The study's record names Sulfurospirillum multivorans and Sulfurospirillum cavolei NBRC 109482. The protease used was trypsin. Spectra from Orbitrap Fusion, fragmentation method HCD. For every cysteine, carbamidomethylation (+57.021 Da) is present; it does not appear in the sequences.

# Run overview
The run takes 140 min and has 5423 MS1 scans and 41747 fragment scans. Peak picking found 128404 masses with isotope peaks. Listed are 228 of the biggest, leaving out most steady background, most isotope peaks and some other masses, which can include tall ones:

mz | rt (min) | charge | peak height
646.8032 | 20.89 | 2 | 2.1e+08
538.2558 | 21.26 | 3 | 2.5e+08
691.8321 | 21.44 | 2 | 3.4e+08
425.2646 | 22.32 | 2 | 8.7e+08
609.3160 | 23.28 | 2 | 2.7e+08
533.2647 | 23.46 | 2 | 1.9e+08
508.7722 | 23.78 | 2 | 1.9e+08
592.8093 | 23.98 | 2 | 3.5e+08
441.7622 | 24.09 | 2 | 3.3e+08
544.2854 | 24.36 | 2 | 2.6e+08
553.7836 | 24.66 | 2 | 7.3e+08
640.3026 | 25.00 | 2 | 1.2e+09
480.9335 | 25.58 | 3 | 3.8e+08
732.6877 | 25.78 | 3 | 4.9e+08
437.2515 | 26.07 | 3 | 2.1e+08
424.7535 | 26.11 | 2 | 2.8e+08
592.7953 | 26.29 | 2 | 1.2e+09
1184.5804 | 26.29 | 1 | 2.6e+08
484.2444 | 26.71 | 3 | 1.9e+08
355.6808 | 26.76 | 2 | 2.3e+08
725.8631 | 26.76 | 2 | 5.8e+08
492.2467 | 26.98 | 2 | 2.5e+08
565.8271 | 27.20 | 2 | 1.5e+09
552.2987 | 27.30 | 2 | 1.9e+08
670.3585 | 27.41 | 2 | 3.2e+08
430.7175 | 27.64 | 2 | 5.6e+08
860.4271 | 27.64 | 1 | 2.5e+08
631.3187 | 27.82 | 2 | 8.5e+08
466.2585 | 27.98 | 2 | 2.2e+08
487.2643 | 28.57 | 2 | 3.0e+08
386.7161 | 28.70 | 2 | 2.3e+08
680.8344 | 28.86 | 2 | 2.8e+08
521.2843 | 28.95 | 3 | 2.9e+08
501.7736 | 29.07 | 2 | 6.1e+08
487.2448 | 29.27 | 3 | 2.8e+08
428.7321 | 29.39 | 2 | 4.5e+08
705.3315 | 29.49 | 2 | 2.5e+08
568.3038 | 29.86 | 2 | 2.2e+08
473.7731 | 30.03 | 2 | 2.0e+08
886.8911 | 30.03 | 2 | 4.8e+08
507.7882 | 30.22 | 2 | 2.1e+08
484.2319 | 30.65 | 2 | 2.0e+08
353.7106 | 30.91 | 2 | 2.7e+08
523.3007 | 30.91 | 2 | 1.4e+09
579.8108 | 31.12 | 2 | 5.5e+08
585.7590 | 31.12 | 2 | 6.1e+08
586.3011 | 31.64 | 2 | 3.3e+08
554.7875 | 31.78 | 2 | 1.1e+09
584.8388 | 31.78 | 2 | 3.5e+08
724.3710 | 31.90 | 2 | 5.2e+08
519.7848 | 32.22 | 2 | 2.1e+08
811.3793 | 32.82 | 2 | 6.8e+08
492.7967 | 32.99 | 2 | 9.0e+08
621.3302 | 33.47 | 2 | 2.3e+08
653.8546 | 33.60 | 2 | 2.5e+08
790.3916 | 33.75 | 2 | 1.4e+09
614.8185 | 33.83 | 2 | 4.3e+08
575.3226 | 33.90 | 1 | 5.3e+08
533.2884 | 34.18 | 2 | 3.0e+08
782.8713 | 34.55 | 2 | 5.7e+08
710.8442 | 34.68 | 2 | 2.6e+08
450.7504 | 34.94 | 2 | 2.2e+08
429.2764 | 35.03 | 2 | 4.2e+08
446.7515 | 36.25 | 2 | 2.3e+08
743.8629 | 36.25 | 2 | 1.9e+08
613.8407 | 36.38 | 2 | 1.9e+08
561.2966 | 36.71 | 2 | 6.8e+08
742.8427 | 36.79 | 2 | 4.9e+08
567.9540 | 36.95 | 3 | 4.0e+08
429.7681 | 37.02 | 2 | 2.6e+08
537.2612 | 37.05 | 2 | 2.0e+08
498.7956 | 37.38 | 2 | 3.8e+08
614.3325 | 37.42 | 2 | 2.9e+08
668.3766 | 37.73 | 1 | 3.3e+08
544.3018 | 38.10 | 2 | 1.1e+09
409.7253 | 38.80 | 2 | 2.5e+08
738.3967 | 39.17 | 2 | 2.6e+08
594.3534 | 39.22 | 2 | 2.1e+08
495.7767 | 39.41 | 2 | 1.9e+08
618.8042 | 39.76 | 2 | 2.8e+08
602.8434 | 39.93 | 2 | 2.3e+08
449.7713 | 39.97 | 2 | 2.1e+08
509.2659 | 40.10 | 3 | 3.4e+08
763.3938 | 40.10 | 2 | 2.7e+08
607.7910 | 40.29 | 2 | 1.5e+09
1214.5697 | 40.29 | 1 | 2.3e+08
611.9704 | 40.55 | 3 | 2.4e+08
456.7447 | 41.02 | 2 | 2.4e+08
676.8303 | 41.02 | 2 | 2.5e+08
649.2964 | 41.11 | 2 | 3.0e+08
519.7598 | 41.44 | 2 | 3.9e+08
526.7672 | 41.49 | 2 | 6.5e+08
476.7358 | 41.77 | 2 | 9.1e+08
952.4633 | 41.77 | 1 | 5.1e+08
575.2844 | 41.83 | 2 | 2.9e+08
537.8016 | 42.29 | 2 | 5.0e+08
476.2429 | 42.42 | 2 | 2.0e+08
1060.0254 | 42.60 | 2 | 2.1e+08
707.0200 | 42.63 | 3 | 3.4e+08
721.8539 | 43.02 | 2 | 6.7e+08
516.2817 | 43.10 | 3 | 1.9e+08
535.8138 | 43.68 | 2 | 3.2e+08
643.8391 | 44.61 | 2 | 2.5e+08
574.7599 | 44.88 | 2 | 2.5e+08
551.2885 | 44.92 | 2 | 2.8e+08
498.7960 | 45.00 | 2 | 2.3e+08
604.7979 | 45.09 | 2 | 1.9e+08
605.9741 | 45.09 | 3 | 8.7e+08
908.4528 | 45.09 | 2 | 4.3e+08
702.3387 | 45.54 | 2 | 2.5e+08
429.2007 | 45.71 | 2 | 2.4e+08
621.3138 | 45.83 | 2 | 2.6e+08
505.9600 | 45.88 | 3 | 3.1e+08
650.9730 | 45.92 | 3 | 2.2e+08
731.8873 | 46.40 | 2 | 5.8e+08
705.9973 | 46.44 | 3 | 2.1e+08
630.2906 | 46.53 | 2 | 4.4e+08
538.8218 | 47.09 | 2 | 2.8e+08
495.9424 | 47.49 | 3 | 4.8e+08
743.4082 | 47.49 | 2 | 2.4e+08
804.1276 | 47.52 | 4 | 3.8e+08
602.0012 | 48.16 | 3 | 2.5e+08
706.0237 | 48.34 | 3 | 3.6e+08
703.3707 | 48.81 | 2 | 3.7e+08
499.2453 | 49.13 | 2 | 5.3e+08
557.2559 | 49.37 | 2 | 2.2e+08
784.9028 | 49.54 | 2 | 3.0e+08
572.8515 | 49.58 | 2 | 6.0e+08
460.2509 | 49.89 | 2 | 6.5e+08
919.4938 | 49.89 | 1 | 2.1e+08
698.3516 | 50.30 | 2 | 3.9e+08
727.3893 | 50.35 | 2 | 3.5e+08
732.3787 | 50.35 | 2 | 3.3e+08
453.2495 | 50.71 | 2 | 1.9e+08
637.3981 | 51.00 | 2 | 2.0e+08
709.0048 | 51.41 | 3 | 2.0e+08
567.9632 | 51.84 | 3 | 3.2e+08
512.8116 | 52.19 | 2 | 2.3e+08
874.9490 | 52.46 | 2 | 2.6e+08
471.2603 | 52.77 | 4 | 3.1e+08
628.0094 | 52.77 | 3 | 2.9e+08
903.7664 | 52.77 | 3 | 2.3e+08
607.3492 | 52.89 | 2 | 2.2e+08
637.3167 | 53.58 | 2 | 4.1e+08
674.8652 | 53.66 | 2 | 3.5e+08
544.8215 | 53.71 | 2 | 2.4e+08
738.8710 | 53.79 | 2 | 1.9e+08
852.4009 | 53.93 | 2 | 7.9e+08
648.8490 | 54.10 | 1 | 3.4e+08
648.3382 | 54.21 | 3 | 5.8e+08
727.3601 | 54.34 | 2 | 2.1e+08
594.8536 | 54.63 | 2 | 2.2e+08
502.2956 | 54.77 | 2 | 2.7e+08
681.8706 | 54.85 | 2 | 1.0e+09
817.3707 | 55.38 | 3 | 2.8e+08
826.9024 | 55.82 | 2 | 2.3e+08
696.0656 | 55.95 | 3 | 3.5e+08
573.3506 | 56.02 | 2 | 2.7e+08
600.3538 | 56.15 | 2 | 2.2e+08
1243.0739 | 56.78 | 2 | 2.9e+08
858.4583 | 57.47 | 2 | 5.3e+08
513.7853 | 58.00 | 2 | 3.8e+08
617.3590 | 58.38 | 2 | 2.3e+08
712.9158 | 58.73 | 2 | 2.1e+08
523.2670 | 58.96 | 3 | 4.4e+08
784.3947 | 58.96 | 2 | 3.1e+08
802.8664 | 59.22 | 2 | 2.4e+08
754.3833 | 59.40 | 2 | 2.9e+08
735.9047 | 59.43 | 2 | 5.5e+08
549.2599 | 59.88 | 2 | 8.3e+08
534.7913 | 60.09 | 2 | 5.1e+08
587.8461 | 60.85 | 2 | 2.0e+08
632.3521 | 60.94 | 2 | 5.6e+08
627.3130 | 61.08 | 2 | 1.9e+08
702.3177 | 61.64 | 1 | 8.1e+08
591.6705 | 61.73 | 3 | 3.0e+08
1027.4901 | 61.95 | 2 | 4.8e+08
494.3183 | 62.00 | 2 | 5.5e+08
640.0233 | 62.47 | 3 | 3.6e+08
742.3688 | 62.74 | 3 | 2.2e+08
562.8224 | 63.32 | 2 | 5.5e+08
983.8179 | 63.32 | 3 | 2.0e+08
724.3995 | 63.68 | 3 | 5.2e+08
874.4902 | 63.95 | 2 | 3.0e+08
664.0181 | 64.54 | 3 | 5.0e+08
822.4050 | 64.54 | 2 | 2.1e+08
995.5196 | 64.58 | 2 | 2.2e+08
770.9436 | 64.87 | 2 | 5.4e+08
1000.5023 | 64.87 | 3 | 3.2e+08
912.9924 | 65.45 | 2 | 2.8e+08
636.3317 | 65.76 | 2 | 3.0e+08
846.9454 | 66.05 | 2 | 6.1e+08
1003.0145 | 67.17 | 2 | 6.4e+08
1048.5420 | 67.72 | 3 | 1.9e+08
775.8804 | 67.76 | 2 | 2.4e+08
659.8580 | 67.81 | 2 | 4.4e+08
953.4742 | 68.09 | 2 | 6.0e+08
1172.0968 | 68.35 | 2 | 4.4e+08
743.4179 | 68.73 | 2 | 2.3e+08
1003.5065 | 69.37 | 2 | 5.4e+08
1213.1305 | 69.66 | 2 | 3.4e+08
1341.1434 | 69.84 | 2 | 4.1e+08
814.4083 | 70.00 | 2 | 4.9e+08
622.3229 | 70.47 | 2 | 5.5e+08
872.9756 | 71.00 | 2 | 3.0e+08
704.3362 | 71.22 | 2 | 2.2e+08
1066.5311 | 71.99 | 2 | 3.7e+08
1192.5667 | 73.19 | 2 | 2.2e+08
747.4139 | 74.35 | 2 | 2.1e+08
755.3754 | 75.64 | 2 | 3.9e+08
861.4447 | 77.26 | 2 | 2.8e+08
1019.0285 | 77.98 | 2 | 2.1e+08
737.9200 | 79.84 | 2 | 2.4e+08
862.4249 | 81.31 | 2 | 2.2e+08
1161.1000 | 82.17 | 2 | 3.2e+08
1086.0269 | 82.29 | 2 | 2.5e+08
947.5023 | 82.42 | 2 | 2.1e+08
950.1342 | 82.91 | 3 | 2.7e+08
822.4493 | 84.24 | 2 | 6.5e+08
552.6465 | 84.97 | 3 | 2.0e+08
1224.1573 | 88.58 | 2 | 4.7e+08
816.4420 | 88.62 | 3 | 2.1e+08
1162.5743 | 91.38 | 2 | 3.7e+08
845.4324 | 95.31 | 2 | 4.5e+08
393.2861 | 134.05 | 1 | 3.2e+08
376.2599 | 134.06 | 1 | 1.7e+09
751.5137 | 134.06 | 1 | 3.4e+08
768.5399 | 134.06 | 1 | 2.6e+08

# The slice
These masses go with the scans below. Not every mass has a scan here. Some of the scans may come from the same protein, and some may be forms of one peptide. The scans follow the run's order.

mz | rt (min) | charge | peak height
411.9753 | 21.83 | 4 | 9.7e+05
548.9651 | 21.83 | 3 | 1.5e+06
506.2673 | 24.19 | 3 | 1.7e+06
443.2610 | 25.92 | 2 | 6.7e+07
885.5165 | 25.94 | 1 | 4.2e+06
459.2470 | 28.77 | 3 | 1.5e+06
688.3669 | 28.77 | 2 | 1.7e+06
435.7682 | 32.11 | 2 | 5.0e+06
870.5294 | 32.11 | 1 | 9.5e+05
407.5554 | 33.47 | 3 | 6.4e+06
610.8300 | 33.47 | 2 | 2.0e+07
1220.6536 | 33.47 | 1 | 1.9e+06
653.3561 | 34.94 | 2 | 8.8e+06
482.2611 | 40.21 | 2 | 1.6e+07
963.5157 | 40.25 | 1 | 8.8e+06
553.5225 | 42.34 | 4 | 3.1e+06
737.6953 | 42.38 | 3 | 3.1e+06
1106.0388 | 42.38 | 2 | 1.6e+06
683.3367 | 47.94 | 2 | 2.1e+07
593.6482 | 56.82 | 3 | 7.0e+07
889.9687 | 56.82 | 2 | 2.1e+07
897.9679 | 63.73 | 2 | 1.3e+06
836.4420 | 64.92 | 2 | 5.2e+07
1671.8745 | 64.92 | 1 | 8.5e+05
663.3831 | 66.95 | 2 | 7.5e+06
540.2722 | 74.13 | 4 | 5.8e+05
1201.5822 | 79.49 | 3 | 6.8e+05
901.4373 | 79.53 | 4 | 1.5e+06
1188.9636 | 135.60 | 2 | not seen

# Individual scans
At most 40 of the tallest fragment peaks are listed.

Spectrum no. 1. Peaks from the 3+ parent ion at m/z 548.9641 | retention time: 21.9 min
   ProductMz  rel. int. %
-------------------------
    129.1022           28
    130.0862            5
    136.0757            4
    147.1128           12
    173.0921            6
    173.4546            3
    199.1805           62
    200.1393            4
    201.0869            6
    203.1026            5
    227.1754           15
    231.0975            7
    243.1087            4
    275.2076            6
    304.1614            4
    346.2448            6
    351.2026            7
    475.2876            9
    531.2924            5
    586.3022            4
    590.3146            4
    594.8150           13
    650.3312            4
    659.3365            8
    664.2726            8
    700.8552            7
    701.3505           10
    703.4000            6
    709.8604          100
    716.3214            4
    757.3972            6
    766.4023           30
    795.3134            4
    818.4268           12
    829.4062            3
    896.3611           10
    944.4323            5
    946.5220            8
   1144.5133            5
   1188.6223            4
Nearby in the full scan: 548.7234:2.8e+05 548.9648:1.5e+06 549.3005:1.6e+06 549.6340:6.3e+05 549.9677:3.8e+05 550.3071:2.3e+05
Fragment annotation: y1 (147.1128); y2 (275.2076); y3 (346.2448); y4 (475.2876); y5 (590.3146); y6 (703.4000); y7 (818.4268); y8 (946.5220); y10 (1188.6223); y10(2+) (594.8150); y11(2+) (659.3365); y12(2+) (709.8604); y13(2+) (766.4023); b2 (227.1754); b11(2+) (650.3312); y1-H2O (129.1022); y1-NH3 (130.0862); y10-NH3(2+) (586.3022); y12-H2O(2+) (700.8552); y12-NH3(2+) (701.3505); y13-H2O(2+) (757.3972); a2 (199.1805); int(EA-CO) (173.0921); int(AK) (200.1393); int(EA) (201.0869); int(TE-CO) (203.1026); int(TE) (231.0975); int(NQ) (243.1087)
Putative IDs: {"IITENQKDLDEAKK": "99%"}

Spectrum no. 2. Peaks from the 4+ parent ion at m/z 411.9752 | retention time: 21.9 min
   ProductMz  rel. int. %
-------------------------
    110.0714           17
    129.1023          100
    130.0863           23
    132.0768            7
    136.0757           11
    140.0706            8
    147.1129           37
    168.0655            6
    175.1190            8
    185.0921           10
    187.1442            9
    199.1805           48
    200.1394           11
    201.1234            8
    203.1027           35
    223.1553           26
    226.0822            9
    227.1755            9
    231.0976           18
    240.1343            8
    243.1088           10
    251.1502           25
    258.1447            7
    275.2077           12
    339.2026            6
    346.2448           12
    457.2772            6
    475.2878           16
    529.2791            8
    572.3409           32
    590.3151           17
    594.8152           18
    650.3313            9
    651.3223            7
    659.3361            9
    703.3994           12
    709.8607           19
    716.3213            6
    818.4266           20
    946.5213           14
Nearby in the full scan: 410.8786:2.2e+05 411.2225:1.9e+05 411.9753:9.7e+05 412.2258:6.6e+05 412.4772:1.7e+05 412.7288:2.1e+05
The same neutral mass as scan 1, in a different charge state and at about the same time. The peaks in common include scan 1's y4, y5, y6, y7, y8, y10(2+), y11(2+) and y12(2+).
Fragment annotation: y1 (147.1129); y2 (275.2077); y3 (346.2448); y4 (475.2878); y5 (590.3151); y6 (703.3994); y7 (818.4266); y8 (946.5213); y10(2+) (594.8152); y11(2+) (659.3361); y12(2+) (709.8607); b2 (227.1755); b11(2+) (650.3313); y1-H2O (129.1023); y1-NH3 (130.0863); y4-H2O (457.2772); y9-NH3(2+) (529.2791); a2 (199.1805); int(AK) (200.1394); int(TE-CO) (203.1027); int(TE) (231.0976); int(NQ) (243.1088)
Putative IDs: {"IITENQKDLDEAKK": "99%"}

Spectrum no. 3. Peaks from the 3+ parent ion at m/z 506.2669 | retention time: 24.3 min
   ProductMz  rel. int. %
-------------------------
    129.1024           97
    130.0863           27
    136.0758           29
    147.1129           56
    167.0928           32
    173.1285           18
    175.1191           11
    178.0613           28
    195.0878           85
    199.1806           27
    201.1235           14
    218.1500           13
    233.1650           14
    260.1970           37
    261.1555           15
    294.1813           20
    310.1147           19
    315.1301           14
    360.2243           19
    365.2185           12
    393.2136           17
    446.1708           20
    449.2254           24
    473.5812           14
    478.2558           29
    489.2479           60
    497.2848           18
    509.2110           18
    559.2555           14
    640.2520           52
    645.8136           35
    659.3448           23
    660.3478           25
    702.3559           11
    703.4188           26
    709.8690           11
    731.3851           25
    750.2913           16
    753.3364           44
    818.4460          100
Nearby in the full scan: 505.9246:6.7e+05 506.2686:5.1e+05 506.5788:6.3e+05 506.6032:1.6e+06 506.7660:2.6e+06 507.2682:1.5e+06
Compared with scan 1, this peptide measures about 128.09 Da lighter. Shared peaks include that scan's y1. Shifted by that mass, divided by the ion's charge: scan 1's y3 to 218.1500 (y2 here), y12(2+) to 645.8136 (y11(2+) here), y13(2+) to 702.3559 (y12(2+) here).
Fragment annotation: y1 (147.1129); y2 (218.1500); y11(2+) (645.8136); y12(2+) (702.3559); y1-H2O (129.1024); y1-NH3 (130.0863); y2-NH3 (201.1235); a2 (199.1806)
Putative IDs: {"IITENQKDLDEAK": "90%"}
Another precursor seems to contribute: GHDAQMILK, 2+, precursor 506.77. Ions: b2 (195.0878); y2 (260.1970); b3 (310.1147); b5 (509.2110); b6 (640.2520); y6 (703.4188); b7 (753.3364); y7 (818.4460)

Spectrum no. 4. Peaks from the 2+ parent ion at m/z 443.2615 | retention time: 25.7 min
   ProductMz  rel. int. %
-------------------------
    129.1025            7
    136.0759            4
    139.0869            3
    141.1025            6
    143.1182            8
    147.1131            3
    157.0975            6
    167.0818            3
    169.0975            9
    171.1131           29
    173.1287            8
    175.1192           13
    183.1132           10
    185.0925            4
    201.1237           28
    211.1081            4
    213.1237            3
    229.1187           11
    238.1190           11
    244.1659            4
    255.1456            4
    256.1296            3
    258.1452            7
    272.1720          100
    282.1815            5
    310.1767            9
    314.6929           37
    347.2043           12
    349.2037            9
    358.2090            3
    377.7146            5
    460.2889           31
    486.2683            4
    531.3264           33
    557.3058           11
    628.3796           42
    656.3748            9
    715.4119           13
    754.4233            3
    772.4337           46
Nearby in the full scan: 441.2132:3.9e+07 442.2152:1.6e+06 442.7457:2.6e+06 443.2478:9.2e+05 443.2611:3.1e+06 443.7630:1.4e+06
Fragment annotation: y1 (175.1192); y3 (347.2043); y4 (460.2889); y5 (531.3264); y6 (628.3796); y6(2+) (314.6929); y7 (715.4119); y7(2+) (358.2090); y8 (772.4337); b2 (171.1131); b3 (258.1452); y7-H2O(2+) (349.2037); y8-H2O (754.4233); y8-H2O(2+) (377.7146); a2 (143.1182); int(PA-CO) (141.1025); int(SP-CO) (157.0975); int(SP-H2O) (167.0818); int(PA) (169.0975); int(SP) (185.0925); int(SPA-H2O) (238.1190); int(SPA) (256.1296); int(PAL) (282.1815)
Putative IDs: {"IGSPALTAR": "99%"}

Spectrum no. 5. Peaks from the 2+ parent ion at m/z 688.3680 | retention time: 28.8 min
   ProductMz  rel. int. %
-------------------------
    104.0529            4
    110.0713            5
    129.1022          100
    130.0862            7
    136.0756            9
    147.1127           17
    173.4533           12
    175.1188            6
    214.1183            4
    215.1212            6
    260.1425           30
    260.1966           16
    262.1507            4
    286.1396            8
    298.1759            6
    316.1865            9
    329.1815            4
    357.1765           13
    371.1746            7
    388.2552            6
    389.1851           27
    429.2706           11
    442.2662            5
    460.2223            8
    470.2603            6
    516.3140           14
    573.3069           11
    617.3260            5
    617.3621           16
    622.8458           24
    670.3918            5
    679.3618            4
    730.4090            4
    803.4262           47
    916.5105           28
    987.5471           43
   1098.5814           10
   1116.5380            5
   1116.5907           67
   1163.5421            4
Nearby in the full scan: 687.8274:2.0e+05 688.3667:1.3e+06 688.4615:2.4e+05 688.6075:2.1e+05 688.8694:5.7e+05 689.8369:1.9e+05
Fragment annotation: y1 (147.1127); y2 (260.1966); y3 (388.2552); y5 (516.3140); y6 (617.3621); y8 (803.4262); y9 (916.5105); y10 (987.5471); y11 (1116.5907); y12(2+) (622.8458); b2 (260.1425); b3 (389.1851); b4 (460.2223); b5 (573.3069); b11 (1116.5380); y1-H2O (129.1022); y1-NH3 (130.0862); y4-NH3 (442.2662); y7-H2O (670.3918); y11-H2O (1098.5814); b3-H2O (371.1746); prec-H2O(2+) (679.3618); int(KEA) (329.1815); imm M (104.0529)
Putative IDs: {"MKEALDATGAQIK": "99%"}

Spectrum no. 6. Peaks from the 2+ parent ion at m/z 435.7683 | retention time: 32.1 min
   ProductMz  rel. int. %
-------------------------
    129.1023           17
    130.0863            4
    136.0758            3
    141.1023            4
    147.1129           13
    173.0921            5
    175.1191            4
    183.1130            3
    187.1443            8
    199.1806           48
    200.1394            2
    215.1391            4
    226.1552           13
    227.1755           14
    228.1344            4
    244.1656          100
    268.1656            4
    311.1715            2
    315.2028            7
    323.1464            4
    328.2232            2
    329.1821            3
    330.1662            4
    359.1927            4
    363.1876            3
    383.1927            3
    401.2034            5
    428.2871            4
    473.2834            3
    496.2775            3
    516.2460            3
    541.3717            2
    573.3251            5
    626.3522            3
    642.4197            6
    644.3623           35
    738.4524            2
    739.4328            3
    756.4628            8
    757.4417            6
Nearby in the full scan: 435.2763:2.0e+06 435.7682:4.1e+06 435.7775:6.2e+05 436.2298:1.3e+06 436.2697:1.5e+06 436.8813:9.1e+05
Fragment annotation: y1 (147.1129); y2 (244.1656); y3 (359.1927); y5 (573.3251); y6 (644.3623); y7 (757.4417); b2 (227.1755); y1-H2O (129.1023); y1-NH3 (130.0863); y2-H2O (226.1552); y6-H2O (626.3522); y7-H2O (739.4328); a2 (199.1806); int(AT) (173.0921); int(TL-CO) (187.1443); int(TL) (215.1391); int(TLD) (330.1662); int(ATLD) (401.2034)
Putative IDs: {"IIATLDPK": "99%"}
Another precursor seems to contribute: INTLLAPK, 2+, precursor 435.28. Ions: b2 (228.1344); y3 (315.2028); b3 (329.1821); y4 (428.2871); y5 (541.3717); y6 (642.4197); y7 (756.4628)

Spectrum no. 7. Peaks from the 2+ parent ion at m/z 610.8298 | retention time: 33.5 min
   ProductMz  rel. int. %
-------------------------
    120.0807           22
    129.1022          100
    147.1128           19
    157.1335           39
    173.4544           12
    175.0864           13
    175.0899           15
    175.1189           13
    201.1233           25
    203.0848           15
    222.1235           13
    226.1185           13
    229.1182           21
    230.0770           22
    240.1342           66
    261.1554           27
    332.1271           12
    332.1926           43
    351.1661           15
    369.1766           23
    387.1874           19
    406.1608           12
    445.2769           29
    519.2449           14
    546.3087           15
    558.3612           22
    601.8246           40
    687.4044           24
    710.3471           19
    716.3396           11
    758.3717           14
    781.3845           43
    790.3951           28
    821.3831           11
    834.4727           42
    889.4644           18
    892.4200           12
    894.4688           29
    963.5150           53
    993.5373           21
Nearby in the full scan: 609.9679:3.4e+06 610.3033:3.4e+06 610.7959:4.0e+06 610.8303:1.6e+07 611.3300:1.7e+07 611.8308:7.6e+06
Fragment annotation: y1 (147.1128); y2 (261.1554); y3 (332.1926); y4 (445.2769); y5 (558.3612); y6 (687.4044); y7 (834.4727); y8 (963.5150); y9(2+) (546.3087); b3 (387.1874); b7 (889.4644); y1-H2O (129.1022); b2-H2O (240.1342); b3-H2O (369.1766); b6-H2O (758.3717); prec-H2O(2+) (601.8246); int(EFE) (406.1608); int(EFEI) (519.2449); imm F (120.0807)
Putative IDs: {"EKEFEIIANK": "99%"}

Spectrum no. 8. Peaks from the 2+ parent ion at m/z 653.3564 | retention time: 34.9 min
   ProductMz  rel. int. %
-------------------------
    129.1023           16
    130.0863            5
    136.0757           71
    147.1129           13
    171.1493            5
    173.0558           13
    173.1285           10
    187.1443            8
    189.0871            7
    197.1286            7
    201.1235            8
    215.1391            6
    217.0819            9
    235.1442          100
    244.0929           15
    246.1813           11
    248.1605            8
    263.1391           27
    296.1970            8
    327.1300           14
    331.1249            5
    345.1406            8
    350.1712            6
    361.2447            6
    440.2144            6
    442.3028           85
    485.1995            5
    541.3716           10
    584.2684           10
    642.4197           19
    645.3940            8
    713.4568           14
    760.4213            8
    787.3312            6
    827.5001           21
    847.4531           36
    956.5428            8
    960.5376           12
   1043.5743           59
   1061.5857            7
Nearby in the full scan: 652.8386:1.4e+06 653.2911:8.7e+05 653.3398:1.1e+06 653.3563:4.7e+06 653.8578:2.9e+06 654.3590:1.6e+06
Fragment annotation: y1 (147.1129); y2 (246.1813); y4 (442.3028); y5 (541.3716); y6 (642.4197); y7 (713.4568); y8 (827.5001); y9 (956.5428); y10 (1043.5743); b2 (263.1391); b3 (350.1712); y1-H2O (129.1023); y1-NH3 (130.0863); a2 (235.1442); int(TV-CO) (173.1285); int(SE-CO) (189.0871); int(VP) (197.1286); int(TV) (201.1235); int(SE) (217.0819); int(EN) (244.0929); int(VPV) (296.1970); int(SEN) (331.1249); imm Y (136.0757)
Putative IDs: {"YVSENATVPVVK": "99%"}

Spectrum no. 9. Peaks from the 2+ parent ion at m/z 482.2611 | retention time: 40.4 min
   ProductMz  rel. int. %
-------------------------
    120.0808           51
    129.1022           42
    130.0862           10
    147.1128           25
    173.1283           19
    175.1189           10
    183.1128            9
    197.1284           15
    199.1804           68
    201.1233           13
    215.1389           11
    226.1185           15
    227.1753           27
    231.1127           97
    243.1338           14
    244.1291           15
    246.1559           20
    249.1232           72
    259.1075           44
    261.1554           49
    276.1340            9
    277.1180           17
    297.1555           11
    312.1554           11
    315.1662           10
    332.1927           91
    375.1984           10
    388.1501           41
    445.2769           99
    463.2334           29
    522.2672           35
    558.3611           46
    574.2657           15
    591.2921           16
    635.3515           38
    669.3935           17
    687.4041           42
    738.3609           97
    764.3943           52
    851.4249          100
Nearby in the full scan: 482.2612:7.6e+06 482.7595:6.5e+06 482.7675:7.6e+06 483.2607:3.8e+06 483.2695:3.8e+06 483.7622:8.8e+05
Compared with scan 7, the neutral mass is about 257.14 Da lighter. Recurring here: that scan's y1, y2, y3, y4, y5 and y6.
Fragment annotation: y1 (147.1128); y2 (261.1554); y3 (332.1927); y4 (445.2769); y5 (558.3611); y6 (687.4041); b2 (277.1180); y1-H2O (129.1022); y1-NH3 (130.0862); y2-NH3 (244.1291); y3-NH3 (315.1662); y6-H2O (669.3935); b2-H2O (259.1075); b3-H2O (388.1501); a2 (249.1232); int(II-CO) (199.1804); int(EI-CO) (215.1389); int(II) (227.1753); int(EI) (243.1338); imm F (120.0808)
Putative IDs: {"EFEIIANK": "99%"}
Another precursor seems to contribute: ISELFEAR, 2+, precursor 482.76. Ions: y1 (175.1189); b2 (201.1233); y2 (246.1559); y3 (375.1984); y4 (522.2672); y5 (635.3515); y6 (764.3943); y7 (851.4249)

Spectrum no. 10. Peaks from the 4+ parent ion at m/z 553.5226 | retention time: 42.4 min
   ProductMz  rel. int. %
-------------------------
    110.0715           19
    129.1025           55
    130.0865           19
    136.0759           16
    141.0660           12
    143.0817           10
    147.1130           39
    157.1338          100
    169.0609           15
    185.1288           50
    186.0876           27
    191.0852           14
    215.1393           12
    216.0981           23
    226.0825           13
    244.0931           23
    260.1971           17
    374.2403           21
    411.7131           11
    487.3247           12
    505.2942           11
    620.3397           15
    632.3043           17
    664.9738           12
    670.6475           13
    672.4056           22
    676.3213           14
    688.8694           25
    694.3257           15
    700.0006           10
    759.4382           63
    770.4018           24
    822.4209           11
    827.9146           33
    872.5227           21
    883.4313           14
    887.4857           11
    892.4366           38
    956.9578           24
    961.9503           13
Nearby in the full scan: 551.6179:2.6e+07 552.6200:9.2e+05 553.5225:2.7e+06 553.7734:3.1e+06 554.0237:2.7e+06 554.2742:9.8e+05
Fragment annotation: y1 (147.1130); y2 (260.1971); y3 (374.2403); y4 (487.3247); y6 (672.4056); y7 (759.4382); y8 (872.5227); y9(2+) (505.2942); y11(2+) (620.3397); y12(2+) (688.8694); y13(2+) (770.4018); y14(2+) (827.9146); y15(2+) (892.4366); y16(2+) (956.9578); y17(3+) (676.3213); y18(3+) (700.0006); b2 (185.1288); y1-H2O (129.1025); y1-NH3 (130.0865); y15-H2O(2+) (883.4313); a2 (157.1338); int(AN) (186.0876); int(NE-CO) (216.0981); int(NE-H2O) (226.0825); int(NE) (244.0931); imm H (110.0715); imm Y (136.0759)
Putative IDs: {"LANEEDYHTEHLSNALNIK": "99%"}

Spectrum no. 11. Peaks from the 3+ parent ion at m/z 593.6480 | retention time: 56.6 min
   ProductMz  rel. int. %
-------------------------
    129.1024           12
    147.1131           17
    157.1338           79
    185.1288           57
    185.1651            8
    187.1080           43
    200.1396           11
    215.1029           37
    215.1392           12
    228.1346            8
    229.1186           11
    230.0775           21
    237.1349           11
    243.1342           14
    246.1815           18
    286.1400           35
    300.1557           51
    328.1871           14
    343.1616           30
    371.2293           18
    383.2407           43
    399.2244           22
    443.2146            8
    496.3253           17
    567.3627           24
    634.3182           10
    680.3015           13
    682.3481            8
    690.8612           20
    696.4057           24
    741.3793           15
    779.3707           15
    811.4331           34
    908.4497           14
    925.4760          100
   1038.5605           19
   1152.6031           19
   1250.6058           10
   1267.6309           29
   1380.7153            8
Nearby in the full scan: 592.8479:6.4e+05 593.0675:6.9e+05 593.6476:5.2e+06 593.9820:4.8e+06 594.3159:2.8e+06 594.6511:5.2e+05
Fragment annotation: y1 (147.1131); y2 (246.1815); y3 (383.2407); y4 (496.3253); y5 (567.3627); y6 (696.4057); y7 (811.4331); y8 (925.4760); y9 (1038.5605); y10 (1152.6031); y11 (1267.6309); y11(2+) (634.3182); y12 (1380.7153); y12(2+) (690.8612); b2 (185.1288); b3 (300.1557); b4 (399.2244); b7 (741.3793); y1-H2O (129.1024); y8-NH3 (908.4497); y11-NH3 (1250.6058); y12-NH3(2+) (682.3481); a2 (157.1338); a4 (371.2293); int(DV-CO) (187.1080); int(NI-CO) (200.1396); int(DV) (215.1029); int(NI) (228.1346); int(LD) (229.1186); int(DN) (230.0775); int(HV) (237.1349); int(ADV) (286.1400); int(DVL) (328.1871); int(LDN) (343.1616); int(DVLD) (443.2146)
Putative IDs: {"IADVLDNINDEALHVK": "99%"}

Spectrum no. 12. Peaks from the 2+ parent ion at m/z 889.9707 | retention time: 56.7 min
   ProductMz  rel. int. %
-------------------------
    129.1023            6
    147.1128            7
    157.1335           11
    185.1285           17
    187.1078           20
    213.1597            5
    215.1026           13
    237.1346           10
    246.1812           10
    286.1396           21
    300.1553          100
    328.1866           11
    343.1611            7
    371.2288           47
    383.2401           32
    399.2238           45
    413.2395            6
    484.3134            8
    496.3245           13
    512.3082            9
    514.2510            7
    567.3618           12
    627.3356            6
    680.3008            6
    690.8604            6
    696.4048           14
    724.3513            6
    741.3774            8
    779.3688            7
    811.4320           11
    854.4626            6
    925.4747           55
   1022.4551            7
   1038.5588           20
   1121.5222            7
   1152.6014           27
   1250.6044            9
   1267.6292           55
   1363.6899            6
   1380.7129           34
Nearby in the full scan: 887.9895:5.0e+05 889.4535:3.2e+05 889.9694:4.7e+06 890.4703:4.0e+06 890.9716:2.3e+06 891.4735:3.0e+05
The same neutral mass as scan 11, at another charge and at about the same time. The peaks in common include that scan's y6, y7, y8, y9, y10, y11, y12 and y12(2+).
Fragment annotation: y1 (147.1128); y2 (246.1812); y3 (383.2401); y4 (496.3245); y5 (567.3618); y6 (696.4048); y7 (811.4320); y8 (925.4747); y9 (1038.5588); y10 (1152.6014); y11 (1267.6292); y12 (1380.7129); y12(2+) (690.8604); b2 (185.1285); b3 (300.1553); b4 (399.2238); b5 (512.3082); b6 (627.3356); b7 (741.3774); b8 (854.4626); y1-H2O (129.1023); y11-NH3 (1250.6044); y12-NH3 (1363.6899); b7-NH3 (724.3513); a2 (157.1335); a4 (371.2288); a5 (484.3134); int(DV-CO) (187.1078); int(VL) (213.1597); int(DV) (215.1026); int(HV) (237.1346); int(ADV) (286.1396); int(DVL) (328.1866); int(LDN) (343.1611)
Putative IDs: {"IADVLDNINDEALHVK": "99%"}

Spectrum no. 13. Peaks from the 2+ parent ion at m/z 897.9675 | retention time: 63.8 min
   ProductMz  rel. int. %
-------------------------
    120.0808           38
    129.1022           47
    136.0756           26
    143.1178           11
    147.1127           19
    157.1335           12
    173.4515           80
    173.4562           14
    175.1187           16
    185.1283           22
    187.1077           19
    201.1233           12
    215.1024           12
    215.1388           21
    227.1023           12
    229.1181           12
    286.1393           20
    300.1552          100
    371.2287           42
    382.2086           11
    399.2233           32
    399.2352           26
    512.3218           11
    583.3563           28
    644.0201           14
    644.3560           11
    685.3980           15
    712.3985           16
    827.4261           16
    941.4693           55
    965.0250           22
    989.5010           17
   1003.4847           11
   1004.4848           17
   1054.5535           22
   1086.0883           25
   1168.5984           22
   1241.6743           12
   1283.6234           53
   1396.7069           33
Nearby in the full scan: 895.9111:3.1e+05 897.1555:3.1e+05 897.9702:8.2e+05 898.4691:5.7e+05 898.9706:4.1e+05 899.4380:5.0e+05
Against scan 12, the neutral mass is about 15.99 Da heavier. The peaks in common include scan 12's b2, b3, b4 and y1. Moved by the same mass: that scan's y3 to 399.2352, y4 to 512.3218, y5 to 583.3563, y6 to 712.3985, y7 to 827.4261.
Fragment annotation: y1 (147.1127); y3 (399.2352); y4 (512.3218); y5 (583.3563); y6 (712.3985); y7 (827.4261); y8 (941.4693); y9 (1054.5535); y10 (1168.5984); b2 (185.1283); b3 (300.1552); b4 (399.2233); b12 (1283.6234); b13 (1396.7069); y1-H2O (129.1022); y3-NH3 (382.2086); a2 (157.1335); a4 (371.2287); int(DV-CO) (187.1077); int(LD-CO) (201.1233); int(DV) (215.1024); int(LD) (229.1181); int(ADV) (286.1393)
Putative IDs: {"IADVLDNINDEALH(+15.99)VK": "75%"}

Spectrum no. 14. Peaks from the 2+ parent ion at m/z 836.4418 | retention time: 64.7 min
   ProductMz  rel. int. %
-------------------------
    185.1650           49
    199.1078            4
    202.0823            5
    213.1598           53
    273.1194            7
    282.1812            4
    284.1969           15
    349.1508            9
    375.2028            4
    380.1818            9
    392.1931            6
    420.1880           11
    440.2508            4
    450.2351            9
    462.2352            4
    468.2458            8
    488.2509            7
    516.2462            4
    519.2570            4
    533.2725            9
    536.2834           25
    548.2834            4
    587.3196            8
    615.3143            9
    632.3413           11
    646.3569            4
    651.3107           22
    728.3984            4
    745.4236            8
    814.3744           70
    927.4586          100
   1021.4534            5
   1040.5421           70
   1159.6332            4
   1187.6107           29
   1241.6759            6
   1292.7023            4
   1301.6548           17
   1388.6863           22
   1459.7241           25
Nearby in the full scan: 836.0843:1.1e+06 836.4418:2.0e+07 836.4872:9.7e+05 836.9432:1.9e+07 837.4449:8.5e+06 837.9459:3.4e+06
Fragment annotation: y3 (380.1818); y4 (536.2834); y5 (651.3107); y6 (814.3744); y7 (927.4586); y8 (1040.5421); y9 (1187.6107); y10 (1301.6548); y11 (1388.6863); y12 (1459.7241); b2 (213.1598); b3 (284.1969); b6 (632.3413); b7 (745.4236); b11 (1292.7023); y4-NH3 (519.2570); b5-NH3 (468.2458); b6-NH3 (615.3143); b7-NH3 (728.3984); a2 (185.1650); int(PT) (199.1078); int(SN) (202.0823); int(ASN) (273.1194); int(SNF) (349.1508); int(NFI) (375.2028); int(ASNF) (420.1880); int(SNFI) (462.2352); int(IYDR) (548.2834)
Putative IDs: {"VLASNFIIYDRPTY": "99%"}

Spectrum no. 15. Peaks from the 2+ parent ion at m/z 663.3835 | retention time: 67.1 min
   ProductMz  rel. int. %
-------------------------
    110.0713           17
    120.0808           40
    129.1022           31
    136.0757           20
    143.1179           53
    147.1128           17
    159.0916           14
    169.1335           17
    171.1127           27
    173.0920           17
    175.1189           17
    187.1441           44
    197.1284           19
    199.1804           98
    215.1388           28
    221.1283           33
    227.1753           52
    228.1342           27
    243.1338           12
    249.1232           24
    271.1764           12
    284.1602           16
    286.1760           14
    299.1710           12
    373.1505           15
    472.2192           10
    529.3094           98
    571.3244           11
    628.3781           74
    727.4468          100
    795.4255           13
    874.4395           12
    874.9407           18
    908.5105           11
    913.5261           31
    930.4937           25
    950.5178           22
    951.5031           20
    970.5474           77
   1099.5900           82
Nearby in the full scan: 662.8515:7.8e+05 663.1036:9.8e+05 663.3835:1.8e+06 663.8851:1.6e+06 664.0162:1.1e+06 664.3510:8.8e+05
Fragment annotation: y1 (175.1189); y5 (529.3094); y6 (628.3781); y7 (727.4468); y8 (913.5261); y9 (970.5474); y10 (1099.5900); b2 (227.1753); y2-NH3 (271.1764); a2 (199.1804); int(GL-CO) (143.1179); int(VP-CO) (169.1335); int(GL) (171.1127); int(VP) (197.1284); int(LE-CO) (215.1388); int(LE) (243.1338); int(VPS) (284.1602); int(EGW) (373.1505); int(EGWV) (472.2192); imm W (159.0916)
Putative IDs: {"ILEGWVVPSGLR": "99%"}

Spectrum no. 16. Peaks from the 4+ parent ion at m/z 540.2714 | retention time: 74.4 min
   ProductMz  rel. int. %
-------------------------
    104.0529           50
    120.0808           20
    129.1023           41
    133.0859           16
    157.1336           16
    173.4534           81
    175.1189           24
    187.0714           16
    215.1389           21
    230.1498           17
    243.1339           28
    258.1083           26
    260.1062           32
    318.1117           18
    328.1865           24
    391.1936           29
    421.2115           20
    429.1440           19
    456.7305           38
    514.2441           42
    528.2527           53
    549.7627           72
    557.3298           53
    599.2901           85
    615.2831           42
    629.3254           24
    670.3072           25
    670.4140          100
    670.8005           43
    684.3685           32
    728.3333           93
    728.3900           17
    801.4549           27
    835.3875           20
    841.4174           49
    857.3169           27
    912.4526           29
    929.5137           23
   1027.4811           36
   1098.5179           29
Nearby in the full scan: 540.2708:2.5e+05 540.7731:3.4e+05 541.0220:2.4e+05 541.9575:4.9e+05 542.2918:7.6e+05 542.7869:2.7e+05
Fragment annotation: y1 (175.1189); y3 (391.1936); y4 (528.2527); y5 (599.2901); y6 (728.3333); y7 (841.4174); y7(2+) (421.2115); y8 (912.4526); y8(2+) (456.7305); y9 (1027.4811); y9(2+) (514.2441); y10 (1098.5179); y10(2+) (549.7627); y11(2+) (615.2831); b2 (230.1498); b5 (557.3298); b6 (670.4140); b7 (801.4549); b8 (929.5137); y12-H2O(2+) (670.3072); y12-NH3(2+) (670.8005); int(AD) (187.0714); int(LE-CO) (215.1389); int(LE) (243.1339); int(ADA) (258.1083); int(MQ) (260.1062); int(MAD) (318.1117); int(IDV) (328.1865); imm M (104.0529)
Putative IDs: {"TKIDVLMQMADALEAHSER": "99%"}

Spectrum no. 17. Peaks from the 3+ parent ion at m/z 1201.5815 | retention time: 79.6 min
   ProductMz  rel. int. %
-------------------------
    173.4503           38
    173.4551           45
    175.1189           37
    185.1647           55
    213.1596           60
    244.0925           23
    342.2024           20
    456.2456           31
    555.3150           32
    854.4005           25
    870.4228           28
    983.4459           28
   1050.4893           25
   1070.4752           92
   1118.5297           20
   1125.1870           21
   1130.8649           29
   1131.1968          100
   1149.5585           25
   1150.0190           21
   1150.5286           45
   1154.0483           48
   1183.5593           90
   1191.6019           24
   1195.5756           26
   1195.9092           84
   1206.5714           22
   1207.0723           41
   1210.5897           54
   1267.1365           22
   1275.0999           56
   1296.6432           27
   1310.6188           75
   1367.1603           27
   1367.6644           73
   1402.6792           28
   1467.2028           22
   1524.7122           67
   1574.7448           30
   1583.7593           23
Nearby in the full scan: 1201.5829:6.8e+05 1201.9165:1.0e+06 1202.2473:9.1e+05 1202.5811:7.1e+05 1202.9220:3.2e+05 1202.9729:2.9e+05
Fragment annotation: y1 (175.1189); y7 (854.4005); y8 (983.4459); y9 (1070.4752); y10 (1183.5593); y11 (1296.6432); y14 (1583.7593); y21(2+) (1150.0190); y22(2+) (1206.5714); y23(2+) (1275.0999); y24(2+) (1310.6188); y25(2+) (1367.1603); y26(2+) (1402.6792); y27(2+) (1467.2028); y28(2+) (1524.7122); y31(3+) (1130.8649); b2 (213.1596); b3 (342.2024); b4 (456.2456); b5 (555.3150); b8 (870.4228); b11 (1191.6019); b21(2+) (1118.5297); b22(2+) (1154.0483); b23(2+) (1210.5897); b24(2+) (1267.1365); a2 (185.1647); prec-H2O(3+) (1195.5756); prec-NH3(3+) (1195.9092); int(EN) (244.0925); y31(3+)+i (1131.1968); y21(2+)+i (1150.5286); y22(2+)+i (1207.0723); y25(2+)+i (1367.6644)
Putative IDs: {"IVENVDEAIAHIAEFGSSHSEAILSENYTTAER": "99%"}

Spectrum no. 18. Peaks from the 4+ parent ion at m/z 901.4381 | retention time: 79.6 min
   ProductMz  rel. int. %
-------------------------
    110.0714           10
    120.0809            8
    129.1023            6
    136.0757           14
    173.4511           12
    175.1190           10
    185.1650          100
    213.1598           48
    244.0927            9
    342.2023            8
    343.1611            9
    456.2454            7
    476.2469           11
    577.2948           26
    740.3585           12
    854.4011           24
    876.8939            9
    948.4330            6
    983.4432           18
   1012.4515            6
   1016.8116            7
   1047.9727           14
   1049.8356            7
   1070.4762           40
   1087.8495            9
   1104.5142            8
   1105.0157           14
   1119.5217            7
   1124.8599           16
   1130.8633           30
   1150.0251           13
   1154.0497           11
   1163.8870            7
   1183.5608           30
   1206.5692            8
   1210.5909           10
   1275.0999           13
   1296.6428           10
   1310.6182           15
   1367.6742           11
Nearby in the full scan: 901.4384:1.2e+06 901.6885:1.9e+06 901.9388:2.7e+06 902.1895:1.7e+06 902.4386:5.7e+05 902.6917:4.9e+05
The same neutral mass as scan 17, in a different charge state and at about the same time. Recurring here: that scan's y9, y10, y11, y21(2+), y22(2+), y23(2+), y24(2+) and y31(3+).
Fragment annotation: y1 (175.1190); y4 (476.2469); y5 (577.2948); y6 (740.3585); y7 (854.4011); y8 (983.4432); y9 (1070.4762); y10 (1183.5608); y11 (1296.6428); y12 (1367.6742); y21(2+) (1150.0251); y22(2+) (1206.5692); y23(2+) (1275.0999); y24(2+) (1310.6182); y28(3+) (1016.8116); y29(3+) (1049.8356); y30(3+) (1087.8495); y31(3+) (1130.8633); y32(3+) (1163.8870); b2 (213.1598); b3 (342.2023); b4 (456.2454); b22(2+) (1154.0497); b23(2+) (1210.5909); a2 (185.1650); int(EN) (244.0927); int(VEN) (343.1611); imm H (110.0714); imm F (120.0809); imm Y (136.0757)
Putative IDs: {"IVENVDEAIAHIAEFGSSHSEAILSENYTTAER": "99%"}

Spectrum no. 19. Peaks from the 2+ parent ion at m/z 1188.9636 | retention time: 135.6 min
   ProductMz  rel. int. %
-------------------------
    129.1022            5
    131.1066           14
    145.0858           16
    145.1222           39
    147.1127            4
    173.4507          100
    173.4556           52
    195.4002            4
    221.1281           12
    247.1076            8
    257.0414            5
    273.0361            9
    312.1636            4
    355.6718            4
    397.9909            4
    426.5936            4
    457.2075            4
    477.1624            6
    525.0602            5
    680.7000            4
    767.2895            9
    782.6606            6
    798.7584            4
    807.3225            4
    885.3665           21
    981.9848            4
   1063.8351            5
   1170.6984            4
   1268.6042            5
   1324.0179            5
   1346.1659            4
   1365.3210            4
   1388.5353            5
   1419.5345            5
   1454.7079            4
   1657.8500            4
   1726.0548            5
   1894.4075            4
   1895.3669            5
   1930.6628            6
Fragment annotation: none
Putative IDs: no peptide assigned

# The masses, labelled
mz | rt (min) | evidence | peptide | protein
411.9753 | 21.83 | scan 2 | IITENQKDLDEAKK | proA
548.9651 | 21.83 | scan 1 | IITENQKDLDEAKK | proA
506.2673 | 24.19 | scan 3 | IITENQKDLDEAK | proA
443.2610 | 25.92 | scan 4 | IGSPALTAR | glyA1
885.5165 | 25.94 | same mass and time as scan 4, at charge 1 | IGSPALTAR | glyA1
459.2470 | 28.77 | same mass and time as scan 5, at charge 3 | MKEALDATGAQIK | proA
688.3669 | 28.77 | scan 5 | MKEALDATGAQIK | proA
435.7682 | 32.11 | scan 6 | IIATLDPK | proA
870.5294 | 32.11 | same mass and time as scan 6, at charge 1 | IIATLDPK | proA
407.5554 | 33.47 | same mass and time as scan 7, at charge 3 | EKEFEIIANK | glyA1
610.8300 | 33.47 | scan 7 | EKEFEIIANK | glyA1
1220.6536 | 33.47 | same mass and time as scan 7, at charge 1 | EKEFEIIANK | glyA1
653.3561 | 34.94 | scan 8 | YVSENATVPVVK | proA
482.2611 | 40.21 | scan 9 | EFEIIANK | glyA1
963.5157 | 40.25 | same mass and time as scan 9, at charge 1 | EFEIIANK | glyA1
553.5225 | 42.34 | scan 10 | LANEEDYHTEHLSNALNIK | proA
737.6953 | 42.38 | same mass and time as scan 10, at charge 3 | LANEEDYHTEHLSNALNIK | proA
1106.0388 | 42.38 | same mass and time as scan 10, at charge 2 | LANEEDYHTEHLSNALNIK | proA
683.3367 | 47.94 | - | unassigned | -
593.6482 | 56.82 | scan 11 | IADVLDNINDEALHVK | glyA1
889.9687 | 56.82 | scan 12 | IADVLDNINDEALHVK | glyA1
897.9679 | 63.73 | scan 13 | IADVLDNINDEALH(+15.99)VK (uncertain) | glyA1, if the peptide is right
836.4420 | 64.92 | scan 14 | VLASNFIIYDRPTY | glyA1
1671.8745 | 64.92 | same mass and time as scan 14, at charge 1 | VLASNFIIYDRPTY | glyA1
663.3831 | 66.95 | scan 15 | ILEGWVVPSGLR | proA
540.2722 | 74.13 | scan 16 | TKIDVLMQMADALEAHSER | proA
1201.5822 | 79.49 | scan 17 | IVENVDEAIAHIAEFGSSHSEAILSENYTTAER | proA
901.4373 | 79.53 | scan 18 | IVENVDEAIAHIAEFGSSHSEAILSENYTTAER | proA
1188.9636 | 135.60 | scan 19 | unassigned | -

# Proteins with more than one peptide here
- Scans 1, 2, 3, 5, 6, 8, 10, 15, 16, 17 and 18: 9 peptides of Gamma-glutamyl phosphate reductase (proA, A0AA86DZK0). These scans cover residues 14-54, 92-103, 207-218, 272-284 and 297-348 of its 411 residues.
- Scans 4, 7, 9, 11, 12 and 14: 5 peptides of Serine hydroxymethyltransferase (glyA1, A0AA86ALX2). These scans cover residues 358-366, 370-395 and 402-415 of its 415 residues. Scan 13 may belong here too.